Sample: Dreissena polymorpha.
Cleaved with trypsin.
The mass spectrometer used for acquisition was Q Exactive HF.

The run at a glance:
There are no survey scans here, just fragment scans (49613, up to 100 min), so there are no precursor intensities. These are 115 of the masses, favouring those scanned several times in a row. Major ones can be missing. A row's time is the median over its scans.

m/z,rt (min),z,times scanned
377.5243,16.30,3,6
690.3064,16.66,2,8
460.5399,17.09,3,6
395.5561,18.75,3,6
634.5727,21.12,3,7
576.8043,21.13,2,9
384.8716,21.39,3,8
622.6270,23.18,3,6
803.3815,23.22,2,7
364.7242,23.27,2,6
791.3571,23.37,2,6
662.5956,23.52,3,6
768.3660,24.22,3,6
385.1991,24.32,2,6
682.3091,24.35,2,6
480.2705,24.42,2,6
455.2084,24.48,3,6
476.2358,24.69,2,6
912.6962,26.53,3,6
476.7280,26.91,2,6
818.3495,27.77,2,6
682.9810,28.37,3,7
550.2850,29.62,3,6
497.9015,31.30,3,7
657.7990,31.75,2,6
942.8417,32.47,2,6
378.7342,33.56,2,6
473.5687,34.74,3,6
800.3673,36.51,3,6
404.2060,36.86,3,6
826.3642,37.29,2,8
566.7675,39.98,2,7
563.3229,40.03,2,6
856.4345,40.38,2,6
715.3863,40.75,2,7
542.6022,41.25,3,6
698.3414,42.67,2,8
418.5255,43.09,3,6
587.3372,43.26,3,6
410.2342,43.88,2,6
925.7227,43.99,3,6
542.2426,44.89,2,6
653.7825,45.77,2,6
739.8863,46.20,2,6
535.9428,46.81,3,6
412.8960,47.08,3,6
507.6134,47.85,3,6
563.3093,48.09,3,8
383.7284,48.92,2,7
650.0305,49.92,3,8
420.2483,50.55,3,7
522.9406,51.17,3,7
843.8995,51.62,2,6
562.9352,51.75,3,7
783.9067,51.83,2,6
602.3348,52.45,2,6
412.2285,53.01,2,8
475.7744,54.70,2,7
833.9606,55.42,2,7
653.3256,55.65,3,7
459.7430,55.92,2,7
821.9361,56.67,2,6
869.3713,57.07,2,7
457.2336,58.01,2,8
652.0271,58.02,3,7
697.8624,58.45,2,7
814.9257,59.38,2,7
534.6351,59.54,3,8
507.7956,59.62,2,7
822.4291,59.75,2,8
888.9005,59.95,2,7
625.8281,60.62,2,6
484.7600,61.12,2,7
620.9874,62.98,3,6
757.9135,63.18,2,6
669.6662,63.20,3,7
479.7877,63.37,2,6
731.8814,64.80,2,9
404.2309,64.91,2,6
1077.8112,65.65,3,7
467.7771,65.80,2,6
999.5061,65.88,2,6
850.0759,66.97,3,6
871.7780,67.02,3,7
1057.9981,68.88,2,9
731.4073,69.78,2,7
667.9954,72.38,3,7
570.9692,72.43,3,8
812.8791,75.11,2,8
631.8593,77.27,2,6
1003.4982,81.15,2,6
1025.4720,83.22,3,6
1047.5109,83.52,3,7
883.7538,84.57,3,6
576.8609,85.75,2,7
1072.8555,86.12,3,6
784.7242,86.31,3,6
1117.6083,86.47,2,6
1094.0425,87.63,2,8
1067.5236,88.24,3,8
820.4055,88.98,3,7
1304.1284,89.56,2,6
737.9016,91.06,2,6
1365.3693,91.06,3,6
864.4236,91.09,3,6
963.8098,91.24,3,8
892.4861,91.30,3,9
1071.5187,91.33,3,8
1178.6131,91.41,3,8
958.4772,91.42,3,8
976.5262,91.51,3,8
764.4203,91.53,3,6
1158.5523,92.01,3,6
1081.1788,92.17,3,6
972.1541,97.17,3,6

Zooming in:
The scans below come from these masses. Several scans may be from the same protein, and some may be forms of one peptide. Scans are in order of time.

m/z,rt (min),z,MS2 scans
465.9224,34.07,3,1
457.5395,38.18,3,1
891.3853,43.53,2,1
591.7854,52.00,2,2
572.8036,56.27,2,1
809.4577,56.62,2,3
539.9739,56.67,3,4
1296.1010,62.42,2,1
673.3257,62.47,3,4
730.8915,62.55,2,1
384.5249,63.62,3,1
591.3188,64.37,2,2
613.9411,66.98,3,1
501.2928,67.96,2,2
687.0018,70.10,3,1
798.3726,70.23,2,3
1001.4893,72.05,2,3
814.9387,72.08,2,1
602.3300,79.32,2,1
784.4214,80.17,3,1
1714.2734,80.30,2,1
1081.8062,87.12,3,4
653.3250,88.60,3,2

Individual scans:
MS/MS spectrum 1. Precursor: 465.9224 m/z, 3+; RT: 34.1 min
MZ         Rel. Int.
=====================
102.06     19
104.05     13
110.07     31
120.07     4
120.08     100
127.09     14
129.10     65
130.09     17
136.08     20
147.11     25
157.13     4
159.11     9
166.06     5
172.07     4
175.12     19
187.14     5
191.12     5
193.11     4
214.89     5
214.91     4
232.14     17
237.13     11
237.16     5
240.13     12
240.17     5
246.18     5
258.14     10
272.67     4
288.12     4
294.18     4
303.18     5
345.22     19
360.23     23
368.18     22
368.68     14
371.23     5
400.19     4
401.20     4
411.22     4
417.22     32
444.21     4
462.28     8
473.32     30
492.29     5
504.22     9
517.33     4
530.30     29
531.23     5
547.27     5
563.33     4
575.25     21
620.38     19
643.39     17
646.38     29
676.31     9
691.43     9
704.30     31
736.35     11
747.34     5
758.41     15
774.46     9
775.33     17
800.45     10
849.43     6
Matched peaks: 120.08 b2-H2O^2, 417.22 y3, 110.07 Imm-H, 530.30 y4, 368.18 b6-H2O^2, 175.12 y1, 643.39 y5, 758.41 y6, 368.68 b6-NH3^2, 104.05 Imm-M, 240.13 b2-NH3, 736.35 b6-NH3, 849.43 b7-NH3, 303.18 y2, 400.19 y3-NH3
Rank 1: QKLHMDIINQR
Assignment confidence: 0.99
From: C1q domain-containing protein (DPMN_138144, A0A9D4JFC2)

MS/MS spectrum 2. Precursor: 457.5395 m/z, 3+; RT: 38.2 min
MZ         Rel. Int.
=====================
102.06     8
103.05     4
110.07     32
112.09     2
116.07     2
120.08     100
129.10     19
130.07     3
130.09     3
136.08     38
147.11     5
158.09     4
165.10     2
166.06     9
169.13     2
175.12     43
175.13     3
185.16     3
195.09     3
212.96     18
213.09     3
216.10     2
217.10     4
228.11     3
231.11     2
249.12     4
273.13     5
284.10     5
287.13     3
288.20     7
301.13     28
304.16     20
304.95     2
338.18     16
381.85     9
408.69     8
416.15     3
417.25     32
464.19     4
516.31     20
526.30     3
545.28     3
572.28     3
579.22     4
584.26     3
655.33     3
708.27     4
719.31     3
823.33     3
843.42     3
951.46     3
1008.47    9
Matched peaks: 175.12 y1, 136.08 Imm-Y, 110.07 Imm-H, 417.25 y3, 301.13 b2, 516.31 y4, 304.16 y2, 102.06 Imm-E, 273.13 a2, 708.27 b5, 579.22 b4, 464.19 b3, 158.09 y1-NH3, 287.13 y2-NH3, 416.15 int(HYD), 843.42 y7-CH4SO, 112.09 Imm-R-NH3
Rank 1: YHYDEM[+15.9949]VLER
Assignment confidence: 0.99
From: C1q domain-containing protein (DPMN_138144, A0A9D4JFC2)

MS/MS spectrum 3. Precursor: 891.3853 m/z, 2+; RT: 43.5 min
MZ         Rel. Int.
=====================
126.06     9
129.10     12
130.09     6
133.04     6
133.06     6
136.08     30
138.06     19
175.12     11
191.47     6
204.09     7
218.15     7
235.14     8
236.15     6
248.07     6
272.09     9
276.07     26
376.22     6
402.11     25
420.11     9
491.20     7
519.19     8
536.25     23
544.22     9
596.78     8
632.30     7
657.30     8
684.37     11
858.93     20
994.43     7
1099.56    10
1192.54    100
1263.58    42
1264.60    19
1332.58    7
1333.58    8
Matched peaks: 1192.54 y11, 1263.58 y12, 276.07 b2, 402.11 b4-H2O, 536.25 y5, 129.10 y1-H2O, 420.11 b4, 544.22 int(PTC[+57.0215]NA), 596.78 y11^2, 519.19 b5, 632.30 y12^2, 491.20 a5, 218.15 y2, 994.43 y9, 248.07 a2, 376.22 y4, 130.09 y1-NH3, 133.04 Imm-C(cam)
Rank 1: DC[+57.0215]SGVAPTC[+57.0215]NAIC[+57.0215]ASAK
Assignment confidence: 0.99
From: Uncharacterized protein (DPMN_080778, A0A9D3YV76)

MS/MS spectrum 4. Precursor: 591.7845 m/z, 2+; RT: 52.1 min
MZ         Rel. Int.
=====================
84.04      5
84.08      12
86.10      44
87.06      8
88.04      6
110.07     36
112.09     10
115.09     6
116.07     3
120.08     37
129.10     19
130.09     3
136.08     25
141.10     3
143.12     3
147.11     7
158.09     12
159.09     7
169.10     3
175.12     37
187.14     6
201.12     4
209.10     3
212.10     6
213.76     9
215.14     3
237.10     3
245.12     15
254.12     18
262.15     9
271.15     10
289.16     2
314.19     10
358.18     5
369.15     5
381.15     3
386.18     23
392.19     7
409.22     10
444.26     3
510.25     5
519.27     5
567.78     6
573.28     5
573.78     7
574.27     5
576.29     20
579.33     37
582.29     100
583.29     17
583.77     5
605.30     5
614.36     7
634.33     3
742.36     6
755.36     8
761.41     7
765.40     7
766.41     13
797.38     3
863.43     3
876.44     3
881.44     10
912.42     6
Matched peaks: 86.10 Imm-L/I, 175.12 y1, 120.08 Imm-F, 579.33 y5, 386.18 b3, 254.12 b2-NH3, 245.12 y2-NH3, 158.09 y1-NH3, 112.09 Imm-R-NH3, 409.22 y3, 271.15 b2, 262.15 y2, 87.06 a1, 392.19 y3-NH3, 159.09 Imm-W, 88.04 Imm-D, 912.42 y7, 369.15 b3-NH3, 358.18 a3
Rank 1: NRDW[+31.9898]GIFSR
Assignment confidence: 0.90
From: Jacalin-type lectin domain-containing protein (DPMN_032081, A0A9D4M163)

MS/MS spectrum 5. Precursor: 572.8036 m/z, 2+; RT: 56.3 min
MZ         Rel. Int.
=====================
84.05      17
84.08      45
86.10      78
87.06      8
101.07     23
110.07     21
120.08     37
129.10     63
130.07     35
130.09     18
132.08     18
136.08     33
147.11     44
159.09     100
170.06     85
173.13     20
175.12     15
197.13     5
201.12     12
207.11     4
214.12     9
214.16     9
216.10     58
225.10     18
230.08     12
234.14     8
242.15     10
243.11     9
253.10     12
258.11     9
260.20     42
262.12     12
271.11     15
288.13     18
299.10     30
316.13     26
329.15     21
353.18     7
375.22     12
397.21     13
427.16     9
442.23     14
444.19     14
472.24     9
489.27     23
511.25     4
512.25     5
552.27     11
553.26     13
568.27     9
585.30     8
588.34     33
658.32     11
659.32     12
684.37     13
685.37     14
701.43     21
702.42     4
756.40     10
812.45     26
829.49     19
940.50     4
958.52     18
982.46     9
Matched peaks: 159.09 Imm-W, 86.10 Imm-L/I, 129.10 y1-H2O, 84.08 Imm-K-NH3, 147.11 y1, 260.20 y2, 588.34 y5, 316.13 b2, 812.45 y7-NH3, 101.07 Imm-Q, 489.27 y4, 329.15 int(VND), 701.43 y6, 829.49 y7, 130.09 y1-NH3, 958.52 y8, 288.13 a2, 84.05 Imm-E-H2O, 442.23 int(IVND), 444.19 b3, 375.22 y3, 427.16 b3-NH3, 472.24 y4-NH3, 87.06 Imm-N, 940.50 y8-H2O
Rank 1: WEQIVNDIK
Assignment confidence: 0.99
From: C1q domain-containing protein (DPMN_138144, A0A9D4JFC2)

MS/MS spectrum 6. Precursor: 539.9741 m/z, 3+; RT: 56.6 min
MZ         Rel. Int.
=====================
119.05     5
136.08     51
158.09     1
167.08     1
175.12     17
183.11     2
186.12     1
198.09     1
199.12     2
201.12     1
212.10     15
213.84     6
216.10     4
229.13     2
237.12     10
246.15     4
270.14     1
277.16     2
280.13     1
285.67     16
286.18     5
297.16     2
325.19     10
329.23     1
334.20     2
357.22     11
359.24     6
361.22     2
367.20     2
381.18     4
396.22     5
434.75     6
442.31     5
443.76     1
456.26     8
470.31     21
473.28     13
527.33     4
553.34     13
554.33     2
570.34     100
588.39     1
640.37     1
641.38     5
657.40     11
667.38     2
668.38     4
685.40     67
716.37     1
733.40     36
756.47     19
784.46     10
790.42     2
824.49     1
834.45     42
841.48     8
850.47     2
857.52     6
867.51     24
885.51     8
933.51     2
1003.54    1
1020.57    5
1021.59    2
Matched peaks: 570.34 y5, 685.40 b6, 136.08 Imm-Y, 834.45 y7, 733.40 y6, 867.51 b8-H2O, 470.31 b4, 756.47 a7, 175.12 y1, 285.67 y5^2, 212.10 int(PN), 553.34 b5-H2O, 473.28 y4, 357.22 b3, 657.40 a6, 325.19 int(PNL), 784.46 b7, 456.26 y4-NH3, 885.51 b8, 857.52 a8, 434.75 b8-NH3^2, 359.24 y3, 396.22 int(PNLA), 442.31 a4, 668.38 b6-NH3, 216.10 int(TN), 246.15 y2, 334.20 b6-H2O^2, 667.38 b6-H2O, 229.13 y2-NH3, 183.11 int(SI-H2O), 367.20 y6^2, 277.16 y5-NH3^2, 933.51 y8, 554.33 b5-NH3, 716.37 y6-NH3, 201.12 int(SI), 158.09 y1-NH3, 198.09 int(TN-H2O), 329.23 a3
Rank 1: RSILTNVTYPNLAR
Assignment confidence: 0.99
From: Jacalin-type lectin domain-containing protein (DPMN_032081, A0A9D4M163)

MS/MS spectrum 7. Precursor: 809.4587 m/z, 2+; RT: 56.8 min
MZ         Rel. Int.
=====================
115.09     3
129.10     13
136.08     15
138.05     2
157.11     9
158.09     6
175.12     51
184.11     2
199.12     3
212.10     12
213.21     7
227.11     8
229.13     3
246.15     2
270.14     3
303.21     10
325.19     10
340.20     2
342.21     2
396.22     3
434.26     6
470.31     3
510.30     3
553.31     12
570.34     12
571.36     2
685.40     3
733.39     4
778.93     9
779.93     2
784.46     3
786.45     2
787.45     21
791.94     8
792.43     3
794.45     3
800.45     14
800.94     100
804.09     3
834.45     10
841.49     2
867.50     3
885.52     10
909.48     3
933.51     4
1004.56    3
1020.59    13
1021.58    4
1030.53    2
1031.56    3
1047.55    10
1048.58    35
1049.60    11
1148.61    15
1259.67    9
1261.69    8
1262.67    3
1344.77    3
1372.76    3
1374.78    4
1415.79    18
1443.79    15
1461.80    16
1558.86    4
Same neutral mass as scan 6, in a different charge state and at about the same time. Shared peaks include that scan's b7, b8, y1, y2, y5, y6, y7 and y8.
Matched peaks: 800.94 precursor-NH3^2, 175.12 y1, 1048.58 b9, 1415.79 a13, 1461.80 y13, 1148.61 y10, 1443.79 b13, 136.08 Imm-Y, 800.45 precursor-H2O^2, 570.34 y5, 212.10 int(PN), 553.31 y5-NH3, 834.45 y7, 1047.55 y9, 885.52 b8, 325.19 int(PNL), 157.11 y1-H2O, 1259.67 b11, 227.11 b2-NH3, 1261.69 y11, 158.09 y1-NH3, 434.26 b8-H2O^2, 933.51 y8, 733.39 y6, 1374.78 y12, 867.50 b8-H2O, 396.22 int(PNLA), 784.46 b7, 685.40 b6, 229.13 y2-NH3, 1372.76 b12, 1031.56 b9-NH3, 470.31 b4, 571.36 b5, 184.11 int(PN-CO), 246.15 y2, 1030.53 y9-NH3, 340.20 b3-NH3, 342.21 y3-NH3
Rank 1: RSILTNVTYPNLAR
Assignment confidence: 0.99
From: Jacalin-type lectin domain-containing protein (DPMN_032081, A0A9D4M163)

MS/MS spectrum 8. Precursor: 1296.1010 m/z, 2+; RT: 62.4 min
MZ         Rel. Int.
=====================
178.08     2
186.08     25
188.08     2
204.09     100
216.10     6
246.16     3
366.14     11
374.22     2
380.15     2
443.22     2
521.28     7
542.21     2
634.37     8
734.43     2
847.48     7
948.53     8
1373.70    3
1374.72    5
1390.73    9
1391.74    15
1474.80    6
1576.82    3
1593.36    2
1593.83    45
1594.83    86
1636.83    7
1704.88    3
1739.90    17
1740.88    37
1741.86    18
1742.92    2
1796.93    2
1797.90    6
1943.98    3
Matched peaks: 204.09 HexNAc, 1594.83 Y1 M+1, 1593.83 Y1, 186.08 HexNAc-H2O, 1739.90 Y1+Fuc, 366.14 HexHexNAc, 1390.73 Y0, 634.37 y5, 948.53 y8, 521.28 y4, 847.48 y7, 216.10 b2, 246.16 y2, 374.22 y3, 443.22 b4
Rank 1: SQNLTNVLFQAR, glycosylated (about 1200 Da of glycan, composition uncertain)
Assignment confidence: 0.90
From: C1q domain-containing protein (DPMN_138144, A0A9D4JFC2)

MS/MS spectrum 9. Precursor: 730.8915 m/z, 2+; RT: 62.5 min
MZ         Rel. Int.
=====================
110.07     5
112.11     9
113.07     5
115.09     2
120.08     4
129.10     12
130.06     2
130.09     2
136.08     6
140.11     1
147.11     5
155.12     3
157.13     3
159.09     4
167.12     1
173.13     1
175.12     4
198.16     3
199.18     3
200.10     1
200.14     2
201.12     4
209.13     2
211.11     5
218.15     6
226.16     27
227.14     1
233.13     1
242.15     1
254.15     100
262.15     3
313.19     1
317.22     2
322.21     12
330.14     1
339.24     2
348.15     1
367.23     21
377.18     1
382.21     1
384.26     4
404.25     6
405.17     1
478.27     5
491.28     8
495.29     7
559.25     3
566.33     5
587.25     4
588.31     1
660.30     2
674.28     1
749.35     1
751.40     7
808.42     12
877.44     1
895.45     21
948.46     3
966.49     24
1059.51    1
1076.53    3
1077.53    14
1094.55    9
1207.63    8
Matched peaks: 254.15 b2, 226.16 a2, 966.49 y10, 895.45 y9, 367.23 b3, 1077.53 y11-NH3, 129.10 y1-H2O, 808.42 y8, 1094.55 y11, 112.11 a1, 491.28 y5, 1207.63 y12, 495.29 b4, 751.40 y7, 136.08 Imm-Y, 218.15 y2, 404.25 y4, 566.33 b5, 147.11 y1, 478.27 b4-NH3, 201.12 y2-NH3, 1076.53 y11-H2O, 130.09 y1-NH3, 339.24 a3, 317.22 y3, 200.14 y2-H2O, 242.15 int(IQ), 140.11 b1, 200.10 int(QA), 877.44 y9-H2O, 405.17 int(SGPY), 330.14 int(PYS-H2O), 313.19 int(IQA), 348.15 int(PYS)
Rank 1: [+26.0157]-LNIQASGPYSSVAK
Assignment confidence: 0.85
From: Jacalin-type lectin domain-containing protein (DPMN_032081, A0A9D4M163)

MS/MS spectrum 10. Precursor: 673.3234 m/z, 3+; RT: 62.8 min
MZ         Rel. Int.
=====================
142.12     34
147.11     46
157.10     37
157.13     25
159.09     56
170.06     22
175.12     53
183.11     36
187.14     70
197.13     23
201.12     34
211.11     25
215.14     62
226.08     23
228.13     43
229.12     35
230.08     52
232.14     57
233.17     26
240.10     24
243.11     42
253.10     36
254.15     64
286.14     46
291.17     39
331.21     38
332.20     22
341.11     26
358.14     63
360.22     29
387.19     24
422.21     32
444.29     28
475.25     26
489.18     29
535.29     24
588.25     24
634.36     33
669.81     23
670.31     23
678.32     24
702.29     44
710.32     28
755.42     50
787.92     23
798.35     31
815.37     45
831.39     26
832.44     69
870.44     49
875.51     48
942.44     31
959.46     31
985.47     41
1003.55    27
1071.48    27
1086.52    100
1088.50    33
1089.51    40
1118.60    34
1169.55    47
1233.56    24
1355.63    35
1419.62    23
Matched peaks: 1086.52 y10, 187.14 a2, 254.15 b3-H2O, 215.14 b2, 232.14 y2, 159.09 Imm-W, 175.12 y1, 755.42 y7, 870.44 y8, 1169.55 y11-CH4SO, 286.14 int(GVE), 815.37 y14-H2O^2, 985.47 y9, 331.21 y3, 1355.63 y12-CH4SO, 710.32 y12^2, 444.29 y4, 1233.56 y11, 387.19 int(TGVE), 678.32 y12-CH4SO^2, 1419.62 y12, 197.13 b2-H2O
Rank 1: ITGVEVWM[+15.9949]TDDSSHLVGR
Assignment confidence: 0.90
From: Jacalin-type lectin domain-containing protein (DPMN_032081, A0A9D4M163)

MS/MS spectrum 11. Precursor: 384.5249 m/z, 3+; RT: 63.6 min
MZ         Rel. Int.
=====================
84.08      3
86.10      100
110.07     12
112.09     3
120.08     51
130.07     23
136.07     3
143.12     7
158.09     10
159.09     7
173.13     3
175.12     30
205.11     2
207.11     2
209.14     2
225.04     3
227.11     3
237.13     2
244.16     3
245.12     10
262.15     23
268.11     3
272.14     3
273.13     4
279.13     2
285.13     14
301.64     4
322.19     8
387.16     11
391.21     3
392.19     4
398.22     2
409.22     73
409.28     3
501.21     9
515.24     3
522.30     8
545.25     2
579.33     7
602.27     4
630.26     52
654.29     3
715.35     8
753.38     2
Compared with scan 4, the neutral mass is about 31.00 Da lighter. Shared peaks include that scan's y1, y2, y3 and y5.
Matched peaks: 86.10 Imm-L/I, 409.22 y3, 630.26 b5, 120.08 Imm-F, 175.12 y1, 262.15 y2, 387.16 b3, 158.09 y1-NH3, 245.12 y2-NH3, 522.30 y4, 159.09 Imm-W, 579.33 y5, 392.19 y3-NH3, 602.27 a5, 391.21 y3-H2O, 272.14 b2, 112.09 Imm-R-NH3, 515.24 int(RDWG), 205.11 y3^2
Rank 1: N[+0.9840]RDWGIFSR
Assignment confidence: 0.99
From: Jacalin-type lectin domain-containing protein (DPMN_032081, A0A9D4M163)

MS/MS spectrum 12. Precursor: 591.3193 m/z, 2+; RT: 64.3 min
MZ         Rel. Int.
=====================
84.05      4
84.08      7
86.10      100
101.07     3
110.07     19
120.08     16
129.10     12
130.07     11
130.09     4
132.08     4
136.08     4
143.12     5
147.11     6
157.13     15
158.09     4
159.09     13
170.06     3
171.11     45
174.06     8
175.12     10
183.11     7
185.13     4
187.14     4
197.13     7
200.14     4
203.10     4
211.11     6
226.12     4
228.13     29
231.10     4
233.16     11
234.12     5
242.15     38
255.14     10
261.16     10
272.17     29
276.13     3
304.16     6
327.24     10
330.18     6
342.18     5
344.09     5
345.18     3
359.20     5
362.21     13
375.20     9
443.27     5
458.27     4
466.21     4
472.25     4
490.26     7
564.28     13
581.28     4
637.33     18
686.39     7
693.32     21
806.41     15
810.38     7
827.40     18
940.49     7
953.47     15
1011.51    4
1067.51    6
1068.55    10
Matched peaks: 86.10 Imm-L/I, 171.11 b2, 242.15 b3, 827.40 y6, 637.33 y5, 120.08 Imm-F, 157.13 int(AI-CO), 159.09 Imm-W, 362.21 y3, 129.10 y1-H2O, 261.16 y2, 1068.55 y9, 375.20 int(AIW[+3.9949]), 810.38 y6-NH3, 490.26 y4, 84.08 Imm-K-NH3, 940.49 y7, 147.11 y1, 304.16 int(IW[+3.9949]), 143.12 a2, 185.13 int(AI), 130.09 y1-NH3, 466.21 int(W[+3.9949]FQ), 84.05 Imm-Q-NH3, 472.25 y4-H2O, 345.18 y3-NH3, 276.13 int(FQ), 101.07 Imm-Q
Rank 1: LGAIW[+3.9949]FQTNK
Assignment confidence: 0.90
From: Jacalin-type lectin domain-containing protein (DPMN_032081, A0A9D4M163)

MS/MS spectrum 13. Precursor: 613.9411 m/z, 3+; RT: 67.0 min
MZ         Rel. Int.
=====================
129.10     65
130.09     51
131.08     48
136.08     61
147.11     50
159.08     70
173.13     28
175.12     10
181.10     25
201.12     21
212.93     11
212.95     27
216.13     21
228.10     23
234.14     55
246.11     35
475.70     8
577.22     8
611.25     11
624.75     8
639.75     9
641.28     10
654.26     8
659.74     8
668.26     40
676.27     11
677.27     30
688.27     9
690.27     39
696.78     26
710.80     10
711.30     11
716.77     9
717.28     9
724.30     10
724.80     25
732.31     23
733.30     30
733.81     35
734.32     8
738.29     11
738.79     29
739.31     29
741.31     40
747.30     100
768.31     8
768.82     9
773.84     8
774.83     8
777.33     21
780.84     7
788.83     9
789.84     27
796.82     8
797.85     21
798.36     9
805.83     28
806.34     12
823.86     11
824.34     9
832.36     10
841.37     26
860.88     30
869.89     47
Matched peaks: 159.08 b2, 129.10 y1-H2O, 234.14 y2, 130.09 y1-NH3, 147.11 y1, 131.08 a2, 869.89 y16^2, 668.26 y6-NH3, 741.31 y13^2, 246.11 b3, 860.88 y16-H2O^2, 173.13 int(SL-CO), 841.37 y15^2, 228.10 b3-H2O, 732.31 y13-H2O^2, 216.13 y2-H2O, 201.12 int(SL), 641.28 y11^2, 832.36 y15-H2O^2
Rank 1: TGSLAEFSFQSGENISK and a calcium ion in place of two protons (+37.947 Da), position not fixed by the fragments
Assignment confidence: 0.40
From: Jacalin-type lectin domain-containing protein (DPMN_032081, A0A9D4M163), if the peptide is right

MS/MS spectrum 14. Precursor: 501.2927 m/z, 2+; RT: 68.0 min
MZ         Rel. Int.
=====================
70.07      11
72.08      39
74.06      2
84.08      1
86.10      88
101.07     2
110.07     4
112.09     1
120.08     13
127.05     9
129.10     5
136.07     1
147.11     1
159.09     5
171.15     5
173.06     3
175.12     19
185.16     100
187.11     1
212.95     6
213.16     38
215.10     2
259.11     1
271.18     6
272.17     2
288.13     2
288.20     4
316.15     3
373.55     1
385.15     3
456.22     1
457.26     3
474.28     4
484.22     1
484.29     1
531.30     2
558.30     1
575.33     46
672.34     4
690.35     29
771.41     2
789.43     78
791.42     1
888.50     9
Matched peaks: 185.16 a2, 86.10 Imm-L/I, 789.43 y6, 575.33 y4, 72.08 Imm-V, 213.16 b2, 690.35 y5, 175.12 y1, 888.50 y7, 271.18 y2-NH3, 159.09 Imm-W, 474.28 y3, 288.20 y2, 672.34 y5-H2O, 316.15 int(VDT), 288.13 int(TW), 215.10 int(VD), 74.06 Imm-T, 771.41 y6-H2O, 187.11 int(VD-CO), 558.30 y4-NH3, 112.09 Imm-R-NH3
Rank 1: LVVDTWIR
Assignment confidence: 0.99
From: Sushi domain-containing protein (DPMN_150162, A0A9D4J5Q0)

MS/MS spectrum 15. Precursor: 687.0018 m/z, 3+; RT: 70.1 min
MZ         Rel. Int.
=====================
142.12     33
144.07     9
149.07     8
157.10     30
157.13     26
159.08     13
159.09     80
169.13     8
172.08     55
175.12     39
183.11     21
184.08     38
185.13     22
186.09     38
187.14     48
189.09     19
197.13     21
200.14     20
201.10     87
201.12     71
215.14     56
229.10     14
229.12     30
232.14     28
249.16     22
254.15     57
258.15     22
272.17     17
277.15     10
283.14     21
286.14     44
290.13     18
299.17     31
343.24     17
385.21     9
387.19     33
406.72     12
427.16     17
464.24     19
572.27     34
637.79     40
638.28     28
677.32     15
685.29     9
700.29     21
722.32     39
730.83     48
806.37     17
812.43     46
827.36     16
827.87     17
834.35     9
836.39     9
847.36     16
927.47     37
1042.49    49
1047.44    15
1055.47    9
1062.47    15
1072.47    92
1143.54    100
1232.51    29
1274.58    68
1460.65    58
Compared with scan 10, the neutral mass is about 41.04 Da heavier. The peaks in common include scan 10's b2, y1 and y2. Shifted by that mass, divided by the ion's charge: scan 10's y11 to 1274.58, y12 to 1460.65, y12^2 to 730.83.
Matched peaks: 1143.54 y10, 159.09 Imm-W, 201.12 int(VE-CO), 1274.58 y11, 1460.65 y12, 254.15 b3-H2O, 215.14 b2, 1042.49 y9, 730.83 y12^2, 187.14 a2, 812.43 y7, 637.79 y11^2, 722.32 y12-NH3^2, 175.12 y1, 927.47 y8, 572.27 y10^2, 387.19 int(TGVE), 229.12 int(VE), 157.10 int(GV), 232.14 y2, 258.15 int(TGV), 197.13 b2-H2O, 464.24 y8^2, 159.08 int(TG), 406.72 y7^2, 385.21 int(GVEV)
Rank 1: ITGVEVWMTDDSSH[+57.0215]LVGR
Assignment confidence: 0.70
From: Jacalin-type lectin domain-containing protein (DPMN_032081, A0A9D4M163), if the peptide is right

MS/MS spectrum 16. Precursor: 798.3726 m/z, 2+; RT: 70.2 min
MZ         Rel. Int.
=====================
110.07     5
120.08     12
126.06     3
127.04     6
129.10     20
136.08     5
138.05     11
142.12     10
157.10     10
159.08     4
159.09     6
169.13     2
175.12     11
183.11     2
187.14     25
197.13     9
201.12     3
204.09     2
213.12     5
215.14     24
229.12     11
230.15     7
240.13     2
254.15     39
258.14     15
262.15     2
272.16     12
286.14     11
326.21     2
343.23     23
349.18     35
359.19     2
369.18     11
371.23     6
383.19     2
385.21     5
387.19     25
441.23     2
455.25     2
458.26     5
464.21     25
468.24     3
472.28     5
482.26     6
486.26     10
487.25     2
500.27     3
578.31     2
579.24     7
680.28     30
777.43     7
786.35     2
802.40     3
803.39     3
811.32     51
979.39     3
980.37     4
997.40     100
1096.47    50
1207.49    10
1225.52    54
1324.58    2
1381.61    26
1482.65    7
Matched peaks: 997.40 y8, 1225.52 y10, 811.32 y7, 1096.47 y9, 254.15 b3-H2O, 349.18 y3, 680.28 y6, 1381.61 y12, 387.19 int(TGVE), 464.21 y4, 187.14 a2, 215.14 b2, 343.23 a4, 129.10 int(GV-CO), 258.14 int(TGV), 272.16 b3, 229.12 int(VE), 175.12 y1, 286.14 int(GVE), 157.10 int(GV), 1207.49 y10-H2O, 197.13 b2-H2O, 579.24 y5, 1482.65 y13, 371.23 b4, 482.26 b5-H2O, 159.09 Imm-W, 472.28 a5, 385.21 int(GVEV), 159.08 int(TG), 500.27 b5, 201.12 int(VE-CO), 979.39 y8-H2O, 1324.58 y11, 240.13 int(TGV-H2O), 262.15 y2
Rank 1: ITGVEVWMTDDSSR
Assignment confidence: 0.99
From: a variant or close relative of Jacalin-type lectin domain-containing protein (DPMN_032081, A0A9D4M163)

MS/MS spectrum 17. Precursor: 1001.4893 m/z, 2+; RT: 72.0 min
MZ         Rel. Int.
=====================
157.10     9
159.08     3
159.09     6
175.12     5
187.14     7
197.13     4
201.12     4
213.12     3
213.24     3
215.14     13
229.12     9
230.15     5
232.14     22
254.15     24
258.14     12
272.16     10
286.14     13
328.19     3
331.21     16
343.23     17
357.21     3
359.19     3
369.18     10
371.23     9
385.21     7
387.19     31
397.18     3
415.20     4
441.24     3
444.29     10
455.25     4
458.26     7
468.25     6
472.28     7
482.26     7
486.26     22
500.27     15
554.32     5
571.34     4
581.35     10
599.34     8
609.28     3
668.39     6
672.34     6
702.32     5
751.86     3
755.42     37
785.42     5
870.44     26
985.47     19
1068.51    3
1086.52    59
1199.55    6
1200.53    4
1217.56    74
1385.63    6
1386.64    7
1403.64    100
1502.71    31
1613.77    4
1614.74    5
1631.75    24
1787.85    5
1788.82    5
Against scan 10, the neutral mass is about 15.98 Da lighter. Recurring here: scan 10's y1, y2, y3, y4, y7, y8, y9 and y10. Moved by the same mass, divided by the ion's charge: scan 10's y11 to 1217.56, y12 to 1403.64, y12^2 to 702.32.
Matched peaks: 1403.64 y12, 1217.56 y11, 1086.52 y10, 755.42 y7, 1502.71 y13, 387.19 int(TGVE), 870.44 y8, 254.15 b3-H2O, 1631.75 y14, 232.14 y2, 985.47 y9, 343.23 a4, 331.21 y3, 500.27 b5, 215.14 b2, 286.14 int(GVE), 258.14 int(TGV), 444.29 y4, 272.16 b3, 581.35 y5, 371.23 b4, 229.12 int(VE), 157.10 int(GV), 599.34 b6, 482.26 b5-H2O, 187.14 a2, 1386.64 y12-H2O M+1, 385.21 int(GVEV), 472.28 a5, 159.09 Imm-W, 668.39 y6, 1385.63 y12-H2O, 1199.55 y11-H2O, 702.32 y12^2, 175.12 y1, 1787.85 y16, 785.42 b7, 571.34 a6, 197.13 b2-H2O, 1200.53 y11-NH3, 201.12 int(VE-CO), 415.20 int(EVW), 328.19 int(VEV), 1068.51 y10-H2O, 609.28 y11^2, 751.86 y13^2, 159.08 int(TG)
Rank 1: ITGVEVWMTDDSSHLVGR
Assignment confidence: 0.99
From: Jacalin-type lectin domain-containing protein (DPMN_032081, A0A9D4M163)

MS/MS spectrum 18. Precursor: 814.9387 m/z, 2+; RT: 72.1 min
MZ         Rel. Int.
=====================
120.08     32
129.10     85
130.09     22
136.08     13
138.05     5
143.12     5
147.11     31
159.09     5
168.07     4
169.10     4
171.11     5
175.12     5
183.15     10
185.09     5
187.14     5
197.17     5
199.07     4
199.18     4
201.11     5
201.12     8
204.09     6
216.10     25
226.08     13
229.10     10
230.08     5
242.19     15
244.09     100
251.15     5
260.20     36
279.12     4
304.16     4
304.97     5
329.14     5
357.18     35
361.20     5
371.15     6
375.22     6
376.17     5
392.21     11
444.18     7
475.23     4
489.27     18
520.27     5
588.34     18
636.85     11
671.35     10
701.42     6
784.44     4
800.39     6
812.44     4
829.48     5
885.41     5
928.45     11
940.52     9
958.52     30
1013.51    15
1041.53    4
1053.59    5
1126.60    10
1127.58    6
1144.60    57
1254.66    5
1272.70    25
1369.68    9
Compared with scan 5, this peptide measures about 484.27 Da heavier. Recurring here: that scan's y1, y2, y3, y4, y5, y6, y7 and y8. Shifted by that mass: that scan's b2 to 800.39 (b6 here), b3 to 928.45 (b7 here).
Matched peaks: 244.09 b2, 129.10 y1-H2O, 1144.60 y9, 260.20 y2, 357.18 b3, 147.11 y1, 958.52 y8, 216.10 a2, 1272.70 y10, 130.09 y1-NH3, 588.34 y5, 489.27 y4, 242.19 y2-H2O, 226.08 b2-H2O, 636.85 y10^2, 928.45 b7, 1126.60 y9-H2O, 671.35 b5, 940.52 y8-H2O, 1369.68 b11, 1127.58 y9-NH3, 375.22 y3, 800.39 b6, 701.42 y6, 329.14 int(VND), 159.09 Imm-W, 230.08 int(ND), 829.48 y7, 1254.66 b10, 1041.53 b8, 812.44 y7-NH3
Rank 1: NEIKWEQIVNDIK
Assignment confidence: 0.99
From: C1q domain-containing protein (DPMN_138144, A0A9D4JFC2)

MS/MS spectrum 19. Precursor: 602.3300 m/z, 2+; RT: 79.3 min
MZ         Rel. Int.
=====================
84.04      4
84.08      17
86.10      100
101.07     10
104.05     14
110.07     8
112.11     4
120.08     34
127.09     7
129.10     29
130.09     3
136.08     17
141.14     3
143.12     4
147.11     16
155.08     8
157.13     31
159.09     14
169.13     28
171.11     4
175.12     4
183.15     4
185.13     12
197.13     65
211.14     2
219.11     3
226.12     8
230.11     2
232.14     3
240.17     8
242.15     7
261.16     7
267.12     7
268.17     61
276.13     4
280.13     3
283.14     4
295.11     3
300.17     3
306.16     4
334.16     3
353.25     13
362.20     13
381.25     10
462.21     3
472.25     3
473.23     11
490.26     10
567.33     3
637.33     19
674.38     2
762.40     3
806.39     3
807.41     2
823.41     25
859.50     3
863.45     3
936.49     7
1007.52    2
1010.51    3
Against scan 12, the neutral mass is about 22.02 Da heavier. Shared peaks include scan 12's y1, y2, y3, y4 and y5.
Matched peaks: 86.10 Imm-L/I, 197.13 b2, 268.17 b3, 120.08 Imm-F, 157.13 int(AI-CO), 129.10 y1-H2O, 169.13 a2, 823.41 y6, 637.33 y5, 84.08 Imm-K-NH3, 147.11 y1, 159.09 Imm-W, 362.20 y3, 353.25 a4, 185.13 int(AI), 473.23 y4-NH3, 381.25 b4, 101.07 Imm-Q, 490.26 y4, 240.17 a3, 936.49 y7, 242.15 int(GAI), 261.16 y2, 276.13 int(FQ), 306.16 int(WF-CO), 84.04 Imm-Q-NH3, 112.11 a1, 334.16 int(WF), 472.25 y4-H2O, 300.17 int(IW), 567.33 b5, 462.21 int(WFQ), 806.39 y6-NH3, 130.09 y1-NH3, 1007.52 y8, 230.11 int(QT)
Rank 1: [+26.0157]-LGAIWFQTNK
Assignment confidence: 0.90
From: Jacalin-type lectin domain-containing protein (DPMN_032081, A0A9D4M163)

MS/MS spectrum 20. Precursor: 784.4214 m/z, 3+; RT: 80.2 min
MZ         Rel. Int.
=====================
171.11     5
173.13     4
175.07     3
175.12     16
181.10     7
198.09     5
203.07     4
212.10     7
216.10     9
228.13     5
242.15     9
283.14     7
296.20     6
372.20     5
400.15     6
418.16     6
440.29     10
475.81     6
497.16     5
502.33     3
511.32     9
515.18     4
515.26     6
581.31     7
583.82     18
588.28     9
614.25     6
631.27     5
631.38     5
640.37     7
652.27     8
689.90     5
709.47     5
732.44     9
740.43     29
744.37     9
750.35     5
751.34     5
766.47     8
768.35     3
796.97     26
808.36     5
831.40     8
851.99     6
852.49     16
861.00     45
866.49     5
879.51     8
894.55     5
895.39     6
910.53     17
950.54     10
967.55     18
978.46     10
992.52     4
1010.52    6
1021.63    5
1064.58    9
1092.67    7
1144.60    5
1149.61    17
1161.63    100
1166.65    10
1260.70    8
Matched peaks: 861.00 y14^2, 740.43 y12^2, 796.97 y13^2, 583.82 y9^2, 967.55 y16^2, 910.53 y15^2, 852.49 y14-NH3^2, 175.12 y1, 1166.65 y9, 242.15 int(QI), 216.10 int(NT), 640.37 y10^2, 212.10 int(PN), 851.99 y14-H2O^2, 400.15 b4-H2O, 418.16 b4, 515.26 y4, 614.25 b6-NH3, 689.90 y11^2, 631.27 b6, 228.13 int(VQ), 198.09 int(NT-H2O), 203.07 b2, 175.07 a2
Rank 1: DSNTNVQITVIPWIVRPNER
Assignment confidence: 0.99
From: Uncharacterized protein (DPMN_037632, A0A9D4MDX9)
Apparently also in the isolation window: LGTEGYFIQPTVFSGVTDNM[+15.9949]R/3 at m/z 783.38, with 171.11 b2, 652.27 y5, 751.34 y6, 768.35 b7, 808.36 y7, 895.39 y8

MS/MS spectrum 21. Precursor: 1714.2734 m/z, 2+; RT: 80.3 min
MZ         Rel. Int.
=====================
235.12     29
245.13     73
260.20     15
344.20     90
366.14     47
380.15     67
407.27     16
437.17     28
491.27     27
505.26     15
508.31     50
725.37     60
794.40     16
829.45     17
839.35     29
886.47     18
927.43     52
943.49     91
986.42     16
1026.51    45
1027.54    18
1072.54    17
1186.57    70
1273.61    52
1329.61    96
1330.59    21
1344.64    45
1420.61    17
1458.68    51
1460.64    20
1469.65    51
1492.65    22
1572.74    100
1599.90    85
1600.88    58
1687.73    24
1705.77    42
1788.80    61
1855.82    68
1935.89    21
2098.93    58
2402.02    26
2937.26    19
Matched peaks: 1572.74 y16, 1329.61 b12, 943.49 y9, 344.20 b3, 245.13 b2, 1186.57 y12, 1855.82 b16, 1788.80 y18, 725.37 b6, 2098.93 y20, 1273.61 y13, 927.43 b8, 1458.68 y15, 508.31 y4, 1026.51 b9, 1344.64 y14, 1705.77 precursor-NH3^2, 235.12 int(PH), 437.17 int(PHSD), 491.27 b4, 2402.02 y23, 1687.73 y17, 1492.65 b13, 1935.89 y19, 1460.64 b28^2, 2937.26 y28, 886.47 y8, 1420.61 y27^2, 1072.54 y10, 829.45 y7, 794.40 b7-H2O, 407.27 y3, 260.20 y2
Rank 1: PFVFPHSDVSTDYFTDNNASGGEGGSSFTFIK
Assignment confidence: 0.98
From: Jacalin-type lectin domain-containing protein (DPMN_032081, A0A9D4M163)

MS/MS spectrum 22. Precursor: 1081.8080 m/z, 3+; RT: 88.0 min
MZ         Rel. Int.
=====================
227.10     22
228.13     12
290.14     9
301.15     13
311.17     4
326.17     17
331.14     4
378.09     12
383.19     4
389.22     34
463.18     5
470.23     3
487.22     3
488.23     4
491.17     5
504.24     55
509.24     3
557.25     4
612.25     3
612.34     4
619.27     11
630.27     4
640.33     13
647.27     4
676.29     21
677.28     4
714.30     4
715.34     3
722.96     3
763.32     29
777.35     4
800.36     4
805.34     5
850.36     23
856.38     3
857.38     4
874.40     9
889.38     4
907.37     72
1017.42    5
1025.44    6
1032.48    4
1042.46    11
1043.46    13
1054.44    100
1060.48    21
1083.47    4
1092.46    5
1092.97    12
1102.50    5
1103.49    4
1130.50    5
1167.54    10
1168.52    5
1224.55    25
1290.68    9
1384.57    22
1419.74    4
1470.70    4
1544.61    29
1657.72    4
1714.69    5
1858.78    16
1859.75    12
Matched peaks: 1054.44 y10, 907.37 y9, 504.24 y4, 389.22 y3, 763.32 y7, 1544.61 y14, 1224.55 y12, 850.36 y8, 227.10 int(PE), 1384.57 y13, 1060.48 b9, 676.29 y6, 326.17 int(PEV), 1858.78 y18, 301.15 int(VGSG), 1043.46 b9-NH3, 378.09 int(C[+57.0215]C[+57.0215]G), 228.13 b2, 1042.46 b9-H2O, 619.27 y5, 1167.54 y11, 874.40 b8, 290.14 y2, 1714.69 y16, 491.17 int(GIC[+57.0215]C[+57.0215]), 1092.46 y21^2, 1657.72 y15, 1083.47 y21-H2O^2, 311.17 b3-H2O, 889.38 y9-H2O, 857.38 b8-NH3, 383.19 int(PEVG), 488.23 int(GPFW), 1032.48 a9, 630.27 b6, 856.38 b8-H2O, 470.23 int(PEVGS), 487.22 y4-NH3
Rank 1: NLTEDGPFWPEVGSGIC[+57.0215]C[+57.0215]GIFGSSGDDVDR
Assignment confidence: 0.99
From: Jacalin-type lectin domain-containing protein (DPMN_032081, A0A9D4M163)

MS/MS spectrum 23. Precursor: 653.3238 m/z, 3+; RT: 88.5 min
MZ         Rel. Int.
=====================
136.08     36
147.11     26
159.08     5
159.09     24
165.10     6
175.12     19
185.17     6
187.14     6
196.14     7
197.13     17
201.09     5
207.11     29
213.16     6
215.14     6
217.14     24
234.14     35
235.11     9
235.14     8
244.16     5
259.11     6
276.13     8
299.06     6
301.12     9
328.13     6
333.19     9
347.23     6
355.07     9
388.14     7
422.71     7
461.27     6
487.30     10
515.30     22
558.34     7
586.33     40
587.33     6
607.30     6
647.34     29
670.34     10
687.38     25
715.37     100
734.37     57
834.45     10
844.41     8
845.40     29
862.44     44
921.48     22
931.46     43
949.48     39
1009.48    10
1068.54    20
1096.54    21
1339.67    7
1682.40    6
Matched peaks: 715.37 b7, 734.37 y7, 862.44 b8, 931.46 b9-H2O, 586.33 b6, 949.48 b9, 234.14 y2, 207.11 int(FS-CO), 647.34 y6, 147.11 y1, 687.38 a7, 515.30 b5, 921.48 a9, 1096.54 b10, 1068.54 a10, 487.30 a5, 834.45 a8, 301.12 int(GEN), 235.11 int(FS), 844.41 y8-H2O, 276.13 int(FQ), 388.14 int(SGEN), 558.34 a6, 461.27 y4, 347.23 y3, 201.09 int(AE), 159.08 int(TG)
Rank 1: RTGSLAEFSFQSGENISK
Assignment confidence: 0.99
From: Jacalin-type lectin domain-containing protein (DPMN_032081, A0A9D4M163)

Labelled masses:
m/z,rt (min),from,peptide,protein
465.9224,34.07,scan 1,QKLHMDIINQR,C1q domain-containing protein (A0A9D4JFC2)
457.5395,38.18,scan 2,YHYDEM[+15.9949]VLER,C1q domain-containing protein (A0A9D4JFC2)
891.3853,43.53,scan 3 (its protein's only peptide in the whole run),DC[+57.0215]SGVAPTC[+57.0215]NAIC[+57.0215]ASAK,Uncharacterized protein (A0A9D3YV76) (rests on one peptide)
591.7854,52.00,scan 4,NRDW[+31.9898]GIFSR,Jacalin-type lectin domain-containing protein (A0A9D4M163)
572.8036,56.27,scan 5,WEQIVNDIK,C1q domain-containing protein (A0A9D4JFC2)
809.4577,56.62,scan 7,RSILTNVTYPNLAR,Jacalin-type lectin domain-containing protein (A0A9D4M163)
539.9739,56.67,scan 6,RSILTNVTYPNLAR,Jacalin-type lectin domain-containing protein (A0A9D4M163)
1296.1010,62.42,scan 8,"SQNLTNVLFQAR, glycosylated (about 1200 Da of glycan, composition uncertain)",C1q domain-containing protein (A0A9D4JFC2)
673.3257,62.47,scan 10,ITGVEVWM[+15.9949]TDDSSHLVGR,Jacalin-type lectin domain-containing protein (A0A9D4M163)
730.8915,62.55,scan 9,[+26.0157]-LNIQASGPYSSVAK,Jacalin-type lectin domain-containing protein (A0A9D4M163)
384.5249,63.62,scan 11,N[+0.9840]RDWGIFSR,Jacalin-type lectin domain-containing protein (A0A9D4M163)
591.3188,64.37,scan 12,LGAIW[+3.9949]FQTNK,Jacalin-type lectin domain-containing protein (A0A9D4M163)
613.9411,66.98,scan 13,"TGSLAEFSFQSGENISK, carrying a calcium ion in place of two protons (+37.947 Da) at an undetermined site (only a guess)","Jacalin-type lectin domain-containing protein (A0A9D4M163), if the peptide is right"
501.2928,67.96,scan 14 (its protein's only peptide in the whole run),LVVDTWIR,Sushi domain-containing protein (A0A9D4J5Q0) (rests on one peptide)
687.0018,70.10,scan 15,ITGVEVWMTDDSSH[+57.0215]LVGR (uncertain),"Jacalin-type lectin domain-containing protein (A0A9D4M163), if the peptide is right"
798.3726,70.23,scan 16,ITGVEVWMTDDSSR,a variant or close relative of Jacalin-type lectin domain-containing protein (A0A9D4M163)
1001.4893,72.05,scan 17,ITGVEVWMTDDSSHLVGR,Jacalin-type lectin domain-containing protein (A0A9D4M163)
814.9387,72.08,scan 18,NEIKWEQIVNDIK,C1q domain-containing protein (A0A9D4JFC2)
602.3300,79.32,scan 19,[+26.0157]-LGAIWFQTNK,Jacalin-type lectin domain-containing protein (A0A9D4M163)
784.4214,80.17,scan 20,DSNTNVQITVIPWIVRPNER,Uncharacterized protein (A0A9D4MDX9)
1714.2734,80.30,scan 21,PFVFPHSDVSTDYFTDNNASGGEGGSSFTFIK,Jacalin-type lectin domain-containing protein (A0A9D4M163)
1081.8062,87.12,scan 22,NLTEDGPFWPEVGSGIC[+57.0215]C[+57.0215]GIFGSSGDDVDR,Jacalin-type lectin domain-containing protein (A0A9D4M163)
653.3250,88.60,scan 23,RTGSLAEFSFQSGENISK,Jacalin-type lectin domain-containing protein (A0A9D4M163)

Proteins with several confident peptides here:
- Scans 1, 2, 5, 8 and 18: 5 peptides of C1q domain-containing protein (DPMN_138144, A0A9D4JFC2). These scans cover residues 30-39, 43-55 and 124-146 of its 270 residues.
- Scans 4, 6, 7, 9, 10, 11, 12, 16, 17, 19, 21, 22 and 23: 9 peptides of Jacalin-type lectin domain-containing protein (DPMN_032081, A0A9D4M163) or of its close relatives. Scans 13 and 15 may belong here too.